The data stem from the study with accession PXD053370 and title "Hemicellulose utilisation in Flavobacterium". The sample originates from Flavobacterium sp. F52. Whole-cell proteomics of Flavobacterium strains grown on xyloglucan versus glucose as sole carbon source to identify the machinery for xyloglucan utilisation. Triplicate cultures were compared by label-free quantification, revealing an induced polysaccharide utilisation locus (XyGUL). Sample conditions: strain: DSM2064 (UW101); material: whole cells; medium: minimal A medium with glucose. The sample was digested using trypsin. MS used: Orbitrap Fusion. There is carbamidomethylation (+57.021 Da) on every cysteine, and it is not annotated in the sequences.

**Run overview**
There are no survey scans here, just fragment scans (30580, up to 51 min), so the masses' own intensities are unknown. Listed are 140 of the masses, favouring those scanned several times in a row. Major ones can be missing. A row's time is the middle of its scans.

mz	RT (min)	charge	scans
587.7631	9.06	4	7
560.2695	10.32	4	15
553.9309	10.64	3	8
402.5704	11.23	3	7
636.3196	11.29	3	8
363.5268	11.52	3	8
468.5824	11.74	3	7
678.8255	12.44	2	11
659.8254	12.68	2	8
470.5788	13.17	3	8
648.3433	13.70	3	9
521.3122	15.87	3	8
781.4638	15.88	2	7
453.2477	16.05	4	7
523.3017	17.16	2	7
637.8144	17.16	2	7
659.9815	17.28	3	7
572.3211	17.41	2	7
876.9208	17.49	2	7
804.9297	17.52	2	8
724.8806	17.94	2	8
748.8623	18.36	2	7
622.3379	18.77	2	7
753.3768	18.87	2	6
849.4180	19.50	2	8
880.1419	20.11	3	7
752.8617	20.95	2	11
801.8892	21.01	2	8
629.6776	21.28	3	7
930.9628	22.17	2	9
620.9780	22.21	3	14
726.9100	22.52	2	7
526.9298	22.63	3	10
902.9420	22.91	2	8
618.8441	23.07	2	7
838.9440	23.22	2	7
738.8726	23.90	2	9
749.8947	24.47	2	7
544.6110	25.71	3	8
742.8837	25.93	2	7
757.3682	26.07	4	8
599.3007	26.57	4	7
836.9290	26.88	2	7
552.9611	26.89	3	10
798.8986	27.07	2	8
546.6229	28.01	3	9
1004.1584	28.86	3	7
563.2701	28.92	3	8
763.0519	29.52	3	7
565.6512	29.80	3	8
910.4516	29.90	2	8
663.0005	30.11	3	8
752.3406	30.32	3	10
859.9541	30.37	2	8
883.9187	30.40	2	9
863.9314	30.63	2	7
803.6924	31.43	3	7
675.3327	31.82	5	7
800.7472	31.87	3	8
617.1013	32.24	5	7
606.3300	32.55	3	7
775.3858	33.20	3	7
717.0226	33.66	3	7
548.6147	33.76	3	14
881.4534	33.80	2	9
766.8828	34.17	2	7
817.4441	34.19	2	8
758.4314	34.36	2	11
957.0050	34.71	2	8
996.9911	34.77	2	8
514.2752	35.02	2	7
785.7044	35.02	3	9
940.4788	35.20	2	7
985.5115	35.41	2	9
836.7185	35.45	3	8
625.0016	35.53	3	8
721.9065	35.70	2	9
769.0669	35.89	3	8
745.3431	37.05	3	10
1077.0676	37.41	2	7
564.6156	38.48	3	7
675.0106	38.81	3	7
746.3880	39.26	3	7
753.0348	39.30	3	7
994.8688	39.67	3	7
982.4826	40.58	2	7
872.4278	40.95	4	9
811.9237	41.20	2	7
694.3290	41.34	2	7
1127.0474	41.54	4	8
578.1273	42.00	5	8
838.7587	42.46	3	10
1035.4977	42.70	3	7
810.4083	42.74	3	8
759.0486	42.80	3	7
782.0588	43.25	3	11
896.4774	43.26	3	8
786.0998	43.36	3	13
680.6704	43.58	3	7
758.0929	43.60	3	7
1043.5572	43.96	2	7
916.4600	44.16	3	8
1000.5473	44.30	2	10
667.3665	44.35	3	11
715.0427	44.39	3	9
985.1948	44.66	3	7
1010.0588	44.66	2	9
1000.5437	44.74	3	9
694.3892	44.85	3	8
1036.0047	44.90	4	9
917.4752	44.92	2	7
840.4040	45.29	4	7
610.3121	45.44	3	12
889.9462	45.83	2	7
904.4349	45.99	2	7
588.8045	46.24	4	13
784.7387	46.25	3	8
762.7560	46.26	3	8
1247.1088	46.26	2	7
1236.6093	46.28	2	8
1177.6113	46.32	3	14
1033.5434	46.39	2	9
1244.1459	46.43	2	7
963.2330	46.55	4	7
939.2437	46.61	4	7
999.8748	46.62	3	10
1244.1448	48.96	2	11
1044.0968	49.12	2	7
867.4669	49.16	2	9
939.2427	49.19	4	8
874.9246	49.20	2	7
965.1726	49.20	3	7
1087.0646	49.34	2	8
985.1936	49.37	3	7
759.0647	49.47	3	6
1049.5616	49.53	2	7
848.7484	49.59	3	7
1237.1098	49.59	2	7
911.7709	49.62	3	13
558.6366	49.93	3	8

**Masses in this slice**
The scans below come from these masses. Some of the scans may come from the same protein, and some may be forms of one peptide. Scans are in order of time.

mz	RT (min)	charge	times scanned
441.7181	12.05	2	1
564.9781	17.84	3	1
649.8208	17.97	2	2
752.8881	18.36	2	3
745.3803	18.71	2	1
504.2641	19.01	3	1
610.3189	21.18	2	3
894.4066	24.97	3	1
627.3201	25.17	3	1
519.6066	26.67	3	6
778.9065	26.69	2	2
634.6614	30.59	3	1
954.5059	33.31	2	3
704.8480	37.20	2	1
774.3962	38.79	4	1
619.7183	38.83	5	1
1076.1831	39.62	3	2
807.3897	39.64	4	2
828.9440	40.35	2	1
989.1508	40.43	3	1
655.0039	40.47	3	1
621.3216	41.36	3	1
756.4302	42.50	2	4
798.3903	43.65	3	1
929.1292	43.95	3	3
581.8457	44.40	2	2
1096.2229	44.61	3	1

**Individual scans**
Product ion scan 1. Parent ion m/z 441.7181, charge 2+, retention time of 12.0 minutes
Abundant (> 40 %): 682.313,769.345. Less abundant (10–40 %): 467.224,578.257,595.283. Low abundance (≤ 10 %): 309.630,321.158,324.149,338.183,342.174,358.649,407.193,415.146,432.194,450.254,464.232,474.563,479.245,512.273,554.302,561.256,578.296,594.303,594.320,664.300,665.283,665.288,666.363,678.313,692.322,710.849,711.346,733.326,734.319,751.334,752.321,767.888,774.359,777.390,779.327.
Ions assigned: 338.183 = y2, 467.224 = y3, 595.283 = y4, 682.313 = y5, 769.345 = y6, 321.158 = y2-NH3, 578.257 = y4-NH3, 664.300 = y5-H2O, 665.288 = y5-NH3, 751.334 = y6-H2O, 752.321 = y6-NH3
Peptide call: LSSQEYR (99%)
Source protein: Polyribonucleotide nucleotidyltransferase (pnp, A0AAC9CYT4, Flavobacterium anhuiense)

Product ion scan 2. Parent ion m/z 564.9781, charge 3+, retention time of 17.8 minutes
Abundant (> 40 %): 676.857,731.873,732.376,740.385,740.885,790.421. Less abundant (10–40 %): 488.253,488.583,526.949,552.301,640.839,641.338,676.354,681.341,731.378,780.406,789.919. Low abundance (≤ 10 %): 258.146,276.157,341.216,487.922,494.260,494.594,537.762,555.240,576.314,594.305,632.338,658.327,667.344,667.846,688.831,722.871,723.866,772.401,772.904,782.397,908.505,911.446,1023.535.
Ions assigned: no ion series assigned
Peptide call: not identified
Seems to contain ions of: LVQAEKDKVEYLEK (3+, m/z 564.64): 276.157 = y2, 341.216 = b3, 552.301 = y4, 681.341 = y5, 908.505 = y7, 1023.535 = y8

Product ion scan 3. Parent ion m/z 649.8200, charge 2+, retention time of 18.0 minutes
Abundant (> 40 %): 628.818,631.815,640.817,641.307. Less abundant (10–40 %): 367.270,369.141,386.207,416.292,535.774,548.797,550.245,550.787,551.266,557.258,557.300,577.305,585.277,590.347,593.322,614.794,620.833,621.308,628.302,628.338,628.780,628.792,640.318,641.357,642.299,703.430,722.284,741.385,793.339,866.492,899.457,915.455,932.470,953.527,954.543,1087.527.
Ions assigned: 590.347 = y5, 703.430 = y6, 866.492 = y7, 953.527 = y8, 640.817 = precursor-H2O²⁺, 641.307 = precursor-NH3²⁺
Peptide call: TDESYLESVKK (90%)

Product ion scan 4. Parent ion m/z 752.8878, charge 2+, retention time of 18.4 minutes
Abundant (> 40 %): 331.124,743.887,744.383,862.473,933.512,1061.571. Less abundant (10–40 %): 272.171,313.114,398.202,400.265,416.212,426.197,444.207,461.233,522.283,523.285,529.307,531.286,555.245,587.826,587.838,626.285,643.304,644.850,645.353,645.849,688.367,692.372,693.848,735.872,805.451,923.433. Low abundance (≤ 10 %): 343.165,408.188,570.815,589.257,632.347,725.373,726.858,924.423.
Ions assigned: 272.171 = y2, 400.265 = y3, 529.307 = y4, 692.372 = y5, 805.451 = y6, 862.473 = y7, 933.512 = y8, 1061.571 = y9, 531.286 = y9²⁺, 644.850 = y11²⁺, 688.367 = y12²⁺, 331.124 = b3, 444.207 = b4, 643.304 = b6, 522.283 = y9-H2O²⁺, 313.114 = b3-H2O, 426.197 = b4-H2O, 416.212 = a4, 743.887 = precursor-H2O²⁺, 744.383 = precursor-NH3²⁺, 645.353 = y11²⁺ M+1, 645.849 = y11²⁺ M+2
Peptide call: ESNIQAGLYEKPR (99%)

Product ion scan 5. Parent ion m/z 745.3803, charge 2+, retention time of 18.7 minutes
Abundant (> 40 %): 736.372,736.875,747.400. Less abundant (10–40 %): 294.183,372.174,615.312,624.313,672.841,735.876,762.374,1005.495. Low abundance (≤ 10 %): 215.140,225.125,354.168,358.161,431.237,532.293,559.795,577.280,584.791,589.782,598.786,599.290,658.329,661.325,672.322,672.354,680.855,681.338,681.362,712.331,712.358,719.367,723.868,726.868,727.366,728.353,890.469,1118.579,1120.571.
Ions assigned: 294.183 = y2, 431.237 = y3, 532.293 = y4, 661.325 = y5, 762.374 = y6, 890.469 = y7, 1005.495 = y8, 1118.579 = y9, 559.795 = y9²⁺, 624.313 = y10²⁺, 680.855 = y11²⁺, 372.174 = b3, 598.786 = b10²⁺, 672.322 = b11²⁺, 615.312 = y10-H2O²⁺, 225.125 = b2-H2O, 354.168 = b3-H2O, 589.782 = b10-H2O²⁺, 215.140 = a2, 736.372 = precursor-H2O²⁺, 358.161 = internal EID, 599.290 = b10²⁺ M+1, 736.875 = precursor-H2O²⁺ M+1
Peptide call: EIEIDKTETHFK (99%)

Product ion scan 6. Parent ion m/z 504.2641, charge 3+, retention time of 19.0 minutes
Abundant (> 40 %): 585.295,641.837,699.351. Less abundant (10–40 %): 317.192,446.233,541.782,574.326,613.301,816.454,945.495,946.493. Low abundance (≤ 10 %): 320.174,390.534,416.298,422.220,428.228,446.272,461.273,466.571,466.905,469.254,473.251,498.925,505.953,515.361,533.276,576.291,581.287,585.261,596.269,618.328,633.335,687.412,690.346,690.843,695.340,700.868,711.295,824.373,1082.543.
Ions assigned: 317.192 = y3, 446.233 = y4, 574.326 = y5, 687.412 = y6, 816.454 = y7, 945.495 = y8, 473.251 = y8²⁺, 1082.543 = y9, 541.782 = y9²⁺, 585.295 = y10²⁺, 390.534 = y10³⁺, 641.837 = y11²⁺, 699.351 = y12²⁺, 466.571 = y12³⁺, 695.340 = b6, 824.373 = b7, 533.276 = b9²⁺, 428.228 = y4-H2O, 576.291 = y10-H2O²⁺, 690.346 = y12-H2O²⁺, 690.843 = y12-NH3²⁺, 466.905 = y12³⁺ M+1, 946.493 = y8 M+1
Peptide call: LDISHEELKEAAR (99%)

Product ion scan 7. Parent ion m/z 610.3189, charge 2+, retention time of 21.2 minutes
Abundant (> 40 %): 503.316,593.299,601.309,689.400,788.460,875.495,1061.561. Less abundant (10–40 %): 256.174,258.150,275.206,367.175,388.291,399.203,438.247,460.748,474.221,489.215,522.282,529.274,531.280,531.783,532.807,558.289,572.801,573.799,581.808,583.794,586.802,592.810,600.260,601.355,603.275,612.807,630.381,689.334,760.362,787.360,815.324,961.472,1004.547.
Ions assigned: 275.206 = y2, 388.291 = y3, 503.316 = y4, 689.400 = y5, 788.460 = y6, 875.495 = y7, 438.247 = y7²⁺, 1004.547 = y8, 1061.561 = y9, 531.280 = y9²⁺, 581.808 = y10²⁺, 522.282 = y9-H2O²⁺, 572.801 = y10-H2O²⁺, 601.309 = precursor-H2O²⁺
Peptide call: GTGESVWDIKK (99%)
Source protein: ABC transporter-like protein (NU08_3879, A0A444VU11, Flavobacterium anhuiense)

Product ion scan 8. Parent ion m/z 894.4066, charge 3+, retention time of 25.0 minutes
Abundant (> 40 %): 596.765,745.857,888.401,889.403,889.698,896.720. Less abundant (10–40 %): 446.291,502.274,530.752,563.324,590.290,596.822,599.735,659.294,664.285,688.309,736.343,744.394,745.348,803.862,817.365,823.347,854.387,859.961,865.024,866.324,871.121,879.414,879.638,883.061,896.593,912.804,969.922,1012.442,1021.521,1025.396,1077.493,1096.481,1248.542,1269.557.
Ions assigned: 744.394 = y6, 745.348 = y12²⁺, 1077.493 = b9, 596.765 = b10²⁺, 563.324 = y5-H2O, 688.309 = y11-NH3²⁺, 736.343 = y12-H2O²⁺, 888.401 = precursor-H2O³⁺
Peptide call: RDEFNASKEDPNEEFEYHSPLK (60%) or something unlisted (40%)

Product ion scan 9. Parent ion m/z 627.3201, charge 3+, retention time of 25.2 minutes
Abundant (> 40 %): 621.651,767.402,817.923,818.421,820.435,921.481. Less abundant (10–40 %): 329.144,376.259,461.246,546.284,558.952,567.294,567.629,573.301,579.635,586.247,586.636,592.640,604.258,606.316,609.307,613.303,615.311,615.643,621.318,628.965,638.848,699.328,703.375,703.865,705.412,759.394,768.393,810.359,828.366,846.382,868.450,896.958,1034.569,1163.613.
Ions assigned: 376.259 = y3, 705.412 = y6, 820.435 = y7, 921.481 = y8, 461.246 = y8²⁺, 1034.569 = y9, 1163.613 = y10, 638.848 = y11²⁺, 703.375 = y12²⁺, 767.402 = y13²⁺, 817.923 = y14²⁺, 868.450 = y15²⁺, 896.958 = y16²⁺, 604.258 = b6, 846.382 = b8, 573.301 = y10-H2O²⁺, 329.144 = b4-H2O, 586.247 = b6-H2O, 699.328 = b7-H2O, 828.366 = b8-H2O, 621.318 = precursor-H2O³⁺, 621.651 = precursor-NH3³⁺, 818.421 = y14²⁺ M+1
Peptide call: SGTTQEIEITDSELTKK (99%)

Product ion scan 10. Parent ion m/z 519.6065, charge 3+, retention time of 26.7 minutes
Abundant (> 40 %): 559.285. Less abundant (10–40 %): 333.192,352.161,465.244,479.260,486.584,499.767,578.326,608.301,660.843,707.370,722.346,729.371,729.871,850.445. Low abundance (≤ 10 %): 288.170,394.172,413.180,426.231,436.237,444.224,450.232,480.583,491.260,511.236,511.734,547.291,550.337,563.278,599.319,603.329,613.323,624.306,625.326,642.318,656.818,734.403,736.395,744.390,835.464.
Ions assigned: 333.192 = y2, 559.285 = y4, 722.346 = y5, 850.445 = y6, 603.329 = y9²⁺, 660.843 = y10²⁺, 729.371 = y11²⁺, 486.584 = y11³⁺, 352.161 = b3, 465.244 = b4, 578.326 = b5, 707.370 = b6, 835.464 = b7, 499.767 = b8²⁺, 444.224 = y3-H2O, 550.337 = a5, 413.180 = internal PEW, 479.260 = internal HDLL, 729.871 = y11²⁺ M+1
Peptide call: VHDLLEKYPEWK (99%)

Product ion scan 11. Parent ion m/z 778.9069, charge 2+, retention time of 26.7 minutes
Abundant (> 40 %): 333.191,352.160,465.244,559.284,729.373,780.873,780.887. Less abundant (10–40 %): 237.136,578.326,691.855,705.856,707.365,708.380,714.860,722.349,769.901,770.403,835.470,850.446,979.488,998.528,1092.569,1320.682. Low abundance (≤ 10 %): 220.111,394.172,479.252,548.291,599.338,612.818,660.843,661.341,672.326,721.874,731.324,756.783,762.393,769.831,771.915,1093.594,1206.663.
Same neutral mass as scan 10, in a different charge state and at about the same time. The peaks in common include scan 10's b6, b7, y2, y4, y5, y6, y10²⁺ and y11²⁺.
Ions assigned: 333.191 = y2, 559.284 = y4, 722.349 = y5, 850.446 = y6, 979.488 = y7, 1092.569 = y8, 1320.682 = y10, 660.843 = y10²⁺, 729.373 = y11²⁺, 237.136 = b2, 352.160 = b3, 465.244 = b4, 578.326 = b5, 707.365 = b6, 835.470 = b7, 998.528 = b8, 548.291 = b9²⁺, 612.818 = b10²⁺, 705.856 = b11²⁺, 769.901 = precursor-H2O²⁺, 770.403 = precursor-NH3²⁺, 661.341 = y10²⁺ M+1
Peptide call: VHDLLEKYPEWK (99%)

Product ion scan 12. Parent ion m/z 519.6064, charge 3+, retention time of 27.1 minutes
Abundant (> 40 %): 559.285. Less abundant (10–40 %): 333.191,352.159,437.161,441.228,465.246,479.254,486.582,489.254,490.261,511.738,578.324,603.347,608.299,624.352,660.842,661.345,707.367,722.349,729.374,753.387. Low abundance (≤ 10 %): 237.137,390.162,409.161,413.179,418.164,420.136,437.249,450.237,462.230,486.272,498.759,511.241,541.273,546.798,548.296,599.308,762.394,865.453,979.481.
Same precursor as scan 10 and at about the same time. Recurring here: that scan's b5, b6, y2, y4, y5, y10²⁺, y11²⁺ and y11³⁺.
Ions assigned: 333.191 = y2, 462.230 = y3, 559.285 = y4, 722.349 = y5, 979.481 = y7, 546.798 = y8²⁺, 660.842 = y10²⁺, 729.374 = y11²⁺, 486.582 = y11³⁺, 237.137 = b2, 352.159 = b3, 465.246 = b4, 578.324 = b5, 707.367 = b6, 548.296 = b9²⁺, 541.273 = y4-H2O, 437.249 = a4, 390.162 = internal YPE, 413.179 = internal PEW, 661.345 = y10²⁺ M+1
Peptide call: VHDLLEKYPEWK (99%)

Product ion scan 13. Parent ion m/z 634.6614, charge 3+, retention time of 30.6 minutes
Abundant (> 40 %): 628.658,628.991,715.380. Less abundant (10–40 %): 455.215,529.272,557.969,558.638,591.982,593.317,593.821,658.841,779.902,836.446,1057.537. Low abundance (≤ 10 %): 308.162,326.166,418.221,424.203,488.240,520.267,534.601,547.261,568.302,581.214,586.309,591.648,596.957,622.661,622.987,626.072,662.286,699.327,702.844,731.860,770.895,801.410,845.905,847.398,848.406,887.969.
Ions assigned: 418.221 = y3, 547.261 = y4, 662.286 = y5, 847.398 = y7, 424.203 = y7²⁺, 1057.537 = y9, 529.272 = y9²⁺, 593.317 = y10²⁺, 658.841 = y11²⁺, 715.380 = y12²⁺, 779.902 = y13²⁺, 836.446 = y14²⁺, 557.969 = y14³⁺, 591.648 = y15³⁺, 586.309 = b5, 520.267 = y9-H2O²⁺, 770.895 = y13-H2O²⁺, 326.166 = b3-H2O, 455.215 = b4-H2O, 568.302 = b5-H2O, 699.327 = b6-H2O, 628.658 = precursor-H2O³⁺, 628.991 = precursor-NH3³⁺, 593.821 = y10²⁺ M+1
Peptide call: ETLEIMKPIGKDEWGR (99%)

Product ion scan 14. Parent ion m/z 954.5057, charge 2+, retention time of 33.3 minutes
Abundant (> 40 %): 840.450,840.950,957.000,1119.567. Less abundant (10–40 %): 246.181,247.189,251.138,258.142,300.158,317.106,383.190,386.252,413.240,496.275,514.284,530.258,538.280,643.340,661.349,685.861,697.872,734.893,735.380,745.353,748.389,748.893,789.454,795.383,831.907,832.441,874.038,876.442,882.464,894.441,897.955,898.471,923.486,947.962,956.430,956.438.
Ions assigned: 246.181 = y2, 538.280 = y4, 795.383 = y7, 894.441 = y8, 1119.567 = y10, 697.872 = y12²⁺, 748.389 = y13²⁺, 840.450 = y15²⁺, 897.955 = y16²⁺, 300.158 = b3, 413.240 = b4, 514.284 = b5, 661.349 = b6, 789.454 = b7, 685.861 = b13²⁺, 831.907 = b15²⁺, 876.442 = y8-H2O, 496.275 = b5-H2O, 643.340 = b6-H2O, 748.893 = y13²⁺ M+1, 840.950 = y15²⁺ M+1
Peptide call: IDALTFKPQVGEAYEVK (99%)
Source protein: Polyribonucleotide nucleotidyltransferase (pnp, A0AAC9CYT4, Flavobacterium anhuiense)

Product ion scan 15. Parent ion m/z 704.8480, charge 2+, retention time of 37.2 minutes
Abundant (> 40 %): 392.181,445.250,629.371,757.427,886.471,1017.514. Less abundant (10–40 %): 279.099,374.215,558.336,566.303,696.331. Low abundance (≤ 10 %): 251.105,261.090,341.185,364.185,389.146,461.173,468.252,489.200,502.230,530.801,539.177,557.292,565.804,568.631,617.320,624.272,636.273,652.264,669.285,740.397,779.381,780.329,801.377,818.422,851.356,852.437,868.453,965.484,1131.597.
Ions assigned: 374.215 = y3, 445.250 = y4, 558.336 = y5, 629.371 = y6, 757.427 = y7, 886.471 = y8, 1017.514 = y9, 565.804 = y10²⁺, 279.099 = b2, 392.181 = b3, 652.264 = b5, 780.329 = b6, 851.356 = b7, 740.397 = y7-NH3, 868.453 = y8-H2O, 557.292 = y10-NH3²⁺, 261.090 = b2-H2O, 251.105 = a2, 364.185 = a3, 624.272 = a5, 696.331 = precursor-NH3²⁺, 389.146 = internal MEQ, 489.200 = internal DIME, 502.230 = internal IMEQ
Peptide call: YDIMEQALAQAR (99%)
Source protein: Polyribonucleotide nucleotidyltransferase (pnp, A0AAC9CYT4, Flavobacterium anhuiense)

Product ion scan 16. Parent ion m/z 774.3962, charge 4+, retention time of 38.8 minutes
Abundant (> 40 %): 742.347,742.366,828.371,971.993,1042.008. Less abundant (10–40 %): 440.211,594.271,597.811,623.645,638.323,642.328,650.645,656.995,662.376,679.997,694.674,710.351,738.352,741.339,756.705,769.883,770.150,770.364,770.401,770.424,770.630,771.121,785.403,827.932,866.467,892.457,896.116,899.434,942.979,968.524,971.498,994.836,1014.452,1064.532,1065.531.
Ions assigned: 662.376 = y12²⁺, 827.932 = y15²⁺, 892.457 = y16²⁺, 942.979 = y17²⁺, 971.498 = y18²⁺, 1064.532 = y19²⁺, 866.467 = b8, 769.883 = precursor-H2O⁴⁺, 770.150 = precursor-NH3⁴⁺, 770.401 = precursor-NH3⁴⁺ M+1, 971.993 = y18²⁺ M+1
Peptide call: LGNKPNLETWGTESEDLKGILHTEIDGK (90%)

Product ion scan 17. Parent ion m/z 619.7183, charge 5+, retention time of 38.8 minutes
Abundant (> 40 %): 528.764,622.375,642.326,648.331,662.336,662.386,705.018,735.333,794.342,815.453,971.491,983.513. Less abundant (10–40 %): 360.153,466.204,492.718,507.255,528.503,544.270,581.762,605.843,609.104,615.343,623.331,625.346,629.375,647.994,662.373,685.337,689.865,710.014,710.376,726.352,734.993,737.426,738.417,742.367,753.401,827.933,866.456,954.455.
The same neutral mass as scan 16, in a different charge state and at about the same time. The peaks in common include that scan's y12²⁺, y15²⁺ and y18²⁺.
Ions assigned: 662.336 = y6, 605.843 = y11²⁺, 662.386 = y12²⁺, 827.933 = y15²⁺, 971.491 = y18²⁺, 647.994 = y18³⁺, 710.014 = y19³⁺, 737.426 = b7, 648.331 = y18³⁺ M+1
Peptide call: LGNKPNLETWGTESEDLKGILHTEIDGK (90%)

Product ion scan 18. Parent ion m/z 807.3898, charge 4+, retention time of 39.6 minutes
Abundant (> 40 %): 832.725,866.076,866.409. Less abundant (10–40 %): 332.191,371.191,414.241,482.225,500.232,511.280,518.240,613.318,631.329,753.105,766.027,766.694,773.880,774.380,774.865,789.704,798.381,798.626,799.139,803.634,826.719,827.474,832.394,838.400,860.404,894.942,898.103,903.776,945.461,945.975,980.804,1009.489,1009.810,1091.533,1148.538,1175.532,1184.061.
Ions assigned: 332.191 = y3, 827.474 = y7, 414.241 = y7²⁺, 511.280 = y9²⁺, 773.880 = y13²⁺, 838.400 = y14²⁺, 894.942 = y15²⁺, 945.461 = y16²⁺, 1009.489 = y17²⁺, 1148.538 = y19²⁺, 766.027 = y19³⁺, 1184.061 = y20²⁺, 789.704 = y20³⁺, 832.394 = y21³⁺, 866.076 = y22³⁺, 903.776 = y23³⁺, 518.240 = b5, 631.329 = b6, 371.191 = b4-H2O, 500.232 = b5-H2O, 613.318 = b6-H2O, 774.380 = y13²⁺ M+1, 832.725 = y21³⁺ M+1, 866.409 = y22³⁺ M+1
Peptide call: LSSTELTQADYQTIEHQMEGHPWVIANK (90%)

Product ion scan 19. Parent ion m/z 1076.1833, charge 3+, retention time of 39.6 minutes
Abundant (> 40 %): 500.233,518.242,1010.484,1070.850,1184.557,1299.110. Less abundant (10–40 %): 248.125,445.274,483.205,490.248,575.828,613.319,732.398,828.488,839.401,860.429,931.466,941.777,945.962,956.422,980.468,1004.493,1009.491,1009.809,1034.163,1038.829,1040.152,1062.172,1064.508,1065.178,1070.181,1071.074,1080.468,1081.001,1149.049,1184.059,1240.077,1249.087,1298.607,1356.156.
The same neutral mass as scan 18, at another charge and at about the same time. Recurring here: scan 18's b5, y17²⁺ and y20²⁺.
Ions assigned: 445.274 = y4, 1009.491 = y17²⁺, 1184.059 = y20²⁺, 1298.607 = y22²⁺, 980.468 = y25³⁺, 518.242 = b5, 860.429 = b8, 931.466 = b9, 500.233 = b5-H2O, 613.319 = b6-H2O, 490.248 = a5, 1070.181 = precursor-H2O³⁺, 1184.557 = y20²⁺ M+1
Peptide call: LSSTELTQADYQTIEHQMEGHPWVIANK (90%)

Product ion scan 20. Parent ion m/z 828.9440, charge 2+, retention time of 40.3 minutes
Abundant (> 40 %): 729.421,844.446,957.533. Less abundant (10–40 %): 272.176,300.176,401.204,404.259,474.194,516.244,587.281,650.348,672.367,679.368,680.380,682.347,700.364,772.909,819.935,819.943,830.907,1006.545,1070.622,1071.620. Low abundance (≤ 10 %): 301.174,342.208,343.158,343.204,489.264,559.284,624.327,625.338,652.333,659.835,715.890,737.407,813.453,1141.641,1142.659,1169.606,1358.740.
Ions assigned: 404.259 = y3, 729.421 = y6, 844.446 = y7, 957.533 = y8, 1070.622 = y9, 1141.641 = y10, 679.368 = y12²⁺, 300.176 = b2, 516.244 = b4, 587.281 = b5, 700.364 = b6, 813.453 = b7, 682.347 = b6-H2O, 272.176 = a2, 559.284 = a5, 672.367 = a6, 819.943 = precursor-H2O²⁺, 401.204 = internal TDAI, 474.194 = internal WTDA, 1071.620 = y9 M+1
Peptide call: LWTDAIIDPLDTRK (90%)

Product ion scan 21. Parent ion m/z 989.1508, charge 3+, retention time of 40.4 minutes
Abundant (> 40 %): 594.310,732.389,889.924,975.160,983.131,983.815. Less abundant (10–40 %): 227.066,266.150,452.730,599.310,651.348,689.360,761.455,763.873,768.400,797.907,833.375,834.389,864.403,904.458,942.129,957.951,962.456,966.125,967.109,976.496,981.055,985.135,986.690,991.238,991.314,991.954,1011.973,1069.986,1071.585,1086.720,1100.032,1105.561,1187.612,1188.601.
Ions assigned: 904.458 = y8, 452.730 = y8²⁺, 1187.612 = y11, 594.310 = y11²⁺, 732.389 = y13²⁺, 833.375 = b13²⁺, 889.924 = b14²⁺, 1100.032 = b18²⁺
Peptide call: TTEIRPIWCETDYLPSVHGSSLFTR (60%) or something unlisted (40%)
Source protein: Polyribonucleotide nucleotidyltransferase (pnp, A0AAC9CYT4, Flavobacterium anhuiense), if the peptide is right

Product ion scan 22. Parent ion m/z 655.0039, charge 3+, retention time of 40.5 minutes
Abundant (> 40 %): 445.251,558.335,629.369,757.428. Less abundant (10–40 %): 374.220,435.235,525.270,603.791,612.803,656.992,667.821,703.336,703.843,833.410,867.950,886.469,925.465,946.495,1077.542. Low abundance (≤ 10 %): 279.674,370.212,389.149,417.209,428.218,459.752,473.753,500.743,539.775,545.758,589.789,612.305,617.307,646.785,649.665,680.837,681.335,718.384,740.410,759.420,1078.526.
Compared with scan 15, this peptide measures about 554.31 Da heavier. The peaks in common include scan 15's y4, y5, y6, y7 and y8. Moved by the same mass: scan 15's b2 to 833.410 (b7 here), b3 to 946.495 (b8 here).
Ions assigned: 445.251 = y4, 558.335 = y5, 279.674 = y5²⁺, 629.369 = y6, 757.428 = y7, 886.469 = y8, 867.950 = y15²⁺, 925.465 = y16²⁺, 617.307 = y16³⁺, 718.384 = b6, 833.410 = b7, 417.209 = b7²⁺, 946.495 = b8, 473.753 = b8²⁺, 1077.542 = b9, 603.791 = b10²⁺, 667.821 = b11²⁺, 703.336 = b12²⁺, 428.218 = y4-NH3, 740.410 = y7-NH3, 500.743 = y9-NH3²⁺, 389.149 = internal MEQ, 703.843 = b12²⁺ M+1
Peptide call: IDGLRYDIMEQALAQAR (99%)
Source protein: a variant or close relative of Polyribonucleotide nucleotidyltransferase (pnp, A0AAC9CYT4, Flavobacterium anhuiense)

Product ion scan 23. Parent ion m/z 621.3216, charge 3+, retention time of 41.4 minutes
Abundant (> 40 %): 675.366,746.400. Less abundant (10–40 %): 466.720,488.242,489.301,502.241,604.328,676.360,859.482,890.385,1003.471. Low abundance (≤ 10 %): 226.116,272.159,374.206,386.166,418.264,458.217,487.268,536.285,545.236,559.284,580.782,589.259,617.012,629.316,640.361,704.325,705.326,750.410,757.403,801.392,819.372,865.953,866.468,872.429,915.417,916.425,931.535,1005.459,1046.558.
Ions assigned: 418.264 = y4, 675.366 = y6, 746.400 = y7, 859.482 = y8, 890.385 = b8, 1003.471 = b9, 502.241 = b9²⁺, 272.159 = internal IAS
Peptide call: SGNKNQM(ox)NLLAQEIASK (90%)

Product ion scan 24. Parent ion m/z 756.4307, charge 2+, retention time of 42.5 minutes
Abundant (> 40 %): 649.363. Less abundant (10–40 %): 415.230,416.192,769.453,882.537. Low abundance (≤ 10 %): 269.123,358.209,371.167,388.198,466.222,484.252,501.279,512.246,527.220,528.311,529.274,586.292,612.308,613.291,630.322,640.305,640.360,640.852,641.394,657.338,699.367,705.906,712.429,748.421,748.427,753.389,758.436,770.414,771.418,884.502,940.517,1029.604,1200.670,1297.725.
Ions assigned: 358.209 = y4, 415.230 = y5, 528.311 = y6, 641.394 = y7, 712.429 = y8, 769.453 = y9, 882.537 = y10, 1029.604 = y11, 1200.670 = y13, 1297.725 = y14, 649.363 = y14²⁺, 705.906 = y15²⁺, 630.322 = b6, 640.852 = y14-NH3²⁺, 612.308 = b6-H2O, 613.291 = b6-NH3, 269.123 = internal PGN, 416.192 = internal PGNF, 529.274 = internal PGNFI, 586.292 = internal PGNFIG
Peptide call: TIPGNFIGALIGPGGK (99%)
Source protein: Polyribonucleotide nucleotidyltransferase (pnp, A0AAC9CYT4, Flavobacterium anhuiense)

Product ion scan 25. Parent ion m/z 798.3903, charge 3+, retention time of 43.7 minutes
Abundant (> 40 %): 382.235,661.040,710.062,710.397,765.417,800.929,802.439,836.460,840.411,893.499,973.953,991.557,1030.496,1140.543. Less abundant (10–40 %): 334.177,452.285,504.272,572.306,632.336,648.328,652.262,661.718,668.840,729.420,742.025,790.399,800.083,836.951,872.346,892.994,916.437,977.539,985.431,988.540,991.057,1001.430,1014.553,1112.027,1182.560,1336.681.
Ions assigned: 840.411 = y7, 1182.560 = y10, 648.328 = y11²⁺, 916.437 = y15²⁺, 973.953 = y16²⁺, 1030.496 = y17²⁺, 1112.027 = y18²⁺, 1140.543 = y19²⁺, 334.177 = b3, 985.431 = b8
Peptide call: IGYIDMEYILENVSDYKEAK (90%)
Source protein: Periplasmic chaperone for outer membrane proteins Skp (SAMN02927916_0203, A0ABY0M586, Flavobacterium anhuiense)

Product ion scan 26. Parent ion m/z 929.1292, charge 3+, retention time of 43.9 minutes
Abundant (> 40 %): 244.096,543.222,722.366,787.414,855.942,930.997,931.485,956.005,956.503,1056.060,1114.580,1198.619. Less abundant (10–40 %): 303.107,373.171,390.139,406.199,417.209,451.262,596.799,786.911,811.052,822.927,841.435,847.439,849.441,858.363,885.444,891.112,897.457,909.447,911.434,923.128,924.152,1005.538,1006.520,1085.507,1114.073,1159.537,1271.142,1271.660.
Ions assigned: 855.942 = y15²⁺, 956.005 = y17²⁺, 1005.538 = y18²⁺, 1056.060 = y19²⁺, 1198.619 = y22²⁺, 891.112 = y25³⁺, 303.107 = b3, 390.139 = b4, 847.439 = y15-NH3²⁺, 543.222 = b6-NH3, 858.363 = b9-NH3, 923.128 = precursor-H2O³⁺, 373.171 = internal SGLD, 956.503 = y17²⁺ M+1
Peptide call: NMGSGLDTVSIQEVLLGLHAGYEPER (60%) or something unlisted (40%)

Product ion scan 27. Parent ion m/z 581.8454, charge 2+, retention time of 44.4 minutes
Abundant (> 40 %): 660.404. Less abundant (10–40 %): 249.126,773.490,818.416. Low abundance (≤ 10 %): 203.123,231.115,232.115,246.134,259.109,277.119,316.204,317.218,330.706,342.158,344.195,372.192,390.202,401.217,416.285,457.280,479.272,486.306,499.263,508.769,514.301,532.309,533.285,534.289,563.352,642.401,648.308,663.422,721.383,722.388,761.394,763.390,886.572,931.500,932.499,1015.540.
Ions assigned: 317.218 = y3, 416.285 = y4, 563.352 = y5, 660.404 = y6, 330.706 = y6²⁺, 773.490 = y7, 886.572 = y8, 277.119 = b2, 390.202 = b3, 259.109 = b2-H2O, 372.192 = b3-H2O, 344.195 = internal PFV, 401.217 = internal PFVG, 457.280 = internal IPFV, 514.301 = internal PFVGL
Peptide call: EFLIPFVGLK (99%)
Source protein: Uncharacterized metal-binding protein YceD, DUF177 family (SAMN02927916_4228, A0ABY0M5Q9, Flavobacterium anhuiense)

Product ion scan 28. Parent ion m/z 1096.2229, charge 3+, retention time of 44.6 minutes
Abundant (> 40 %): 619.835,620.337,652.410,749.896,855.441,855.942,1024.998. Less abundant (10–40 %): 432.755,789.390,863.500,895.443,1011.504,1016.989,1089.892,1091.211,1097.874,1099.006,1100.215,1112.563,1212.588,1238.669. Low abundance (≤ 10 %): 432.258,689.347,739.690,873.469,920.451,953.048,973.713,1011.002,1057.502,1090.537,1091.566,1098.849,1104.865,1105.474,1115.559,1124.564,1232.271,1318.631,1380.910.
Ions assigned: 652.410 = y6, 863.500 = y8, 432.258 = y8²⁺, 1238.669 = y11, 619.835 = y11²⁺, 749.896 = y13²⁺, 855.441 = y15²⁺, 689.347 = b6, 789.390 = b15²⁺, 1024.998 = b19²⁺, 1212.588 = b22²⁺, 1090.537 = precursor-NH3³⁺, 620.337 = y11²⁺ M+1, 855.942 = y15²⁺ M+1
Peptide call: ALDFLEGLKGEGFAEPNPYPMFPNPPGLLR (60%) or something unlisted (40%)

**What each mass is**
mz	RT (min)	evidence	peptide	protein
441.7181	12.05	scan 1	LSSQEYR	pnp
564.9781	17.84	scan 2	not assigned	-
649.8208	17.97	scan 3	TDESYLESVKK	-
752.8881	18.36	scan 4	ESNIQAGLYEKPR	-
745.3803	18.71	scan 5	EIEIDKTETHFK	-
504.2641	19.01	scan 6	LDISHEELKEAAR	-
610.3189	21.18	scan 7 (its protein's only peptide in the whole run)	GTGESVWDIKK	ABC transporter-like protein (A0A444VU11) (rests on one peptide)
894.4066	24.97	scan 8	RDEFNASKEDPNEEFEYHSPLK (uncertain)	-
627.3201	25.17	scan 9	SGTTQEIEITDSELTKK	-
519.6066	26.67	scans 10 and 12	VHDLLEKYPEWK	-
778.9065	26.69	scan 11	VHDLLEKYPEWK	-
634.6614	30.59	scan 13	ETLEIMKPIGKDEWGR	-
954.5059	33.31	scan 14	IDALTFKPQVGEAYEVK	pnp
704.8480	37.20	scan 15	YDIMEQALAQAR	pnp
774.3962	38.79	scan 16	LGNKPNLETWGTESEDLKGILHTEIDGK	-
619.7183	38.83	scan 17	LGNKPNLETWGTESEDLKGILHTEIDGK	-
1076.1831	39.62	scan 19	LSSTELTQADYQTIEHQMEGHPWVIANK	-
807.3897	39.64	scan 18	LSSTELTQADYQTIEHQMEGHPWVIANK	-
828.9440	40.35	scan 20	LWTDAIIDPLDTRK	-
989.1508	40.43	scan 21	TTEIRPIWCETDYLPSVHGSSLFTR (uncertain)	pnp, if the peptide is right
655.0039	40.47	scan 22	IDGLRYDIMEQALAQAR	a variant or close relative of pnp
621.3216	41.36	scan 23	SGNKNQM(ox)NLLAQEIASK	-
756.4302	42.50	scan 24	TIPGNFIGALIGPGGK	pnp
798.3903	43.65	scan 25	IGYIDMEYILENVSDYKEAK	Periplasmic chaperone for outer membrane proteins Skp (A0ABY0M586)
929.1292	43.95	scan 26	NMGSGLDTVSIQEVLLGLHAGYEPER (uncertain)	-
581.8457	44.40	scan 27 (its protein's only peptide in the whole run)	EFLIPFVGLK	Uncharacterized metal-binding protein YceD, DUF177 family (A0ABY0M5Q9) (rests on one peptide)
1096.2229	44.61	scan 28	ALDFLEGLKGEGFAEPNPYPMFPNPPGLLR (uncertain)	-

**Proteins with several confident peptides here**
- Scans 1, 14, 15, 22 and 24: 5 peptides of Polyribonucleotide nucleotidyltransferase (pnp, A0AAC9CYT4, Flavobacterium anhuiense) or of its close relatives. Scan 21 may belong here too.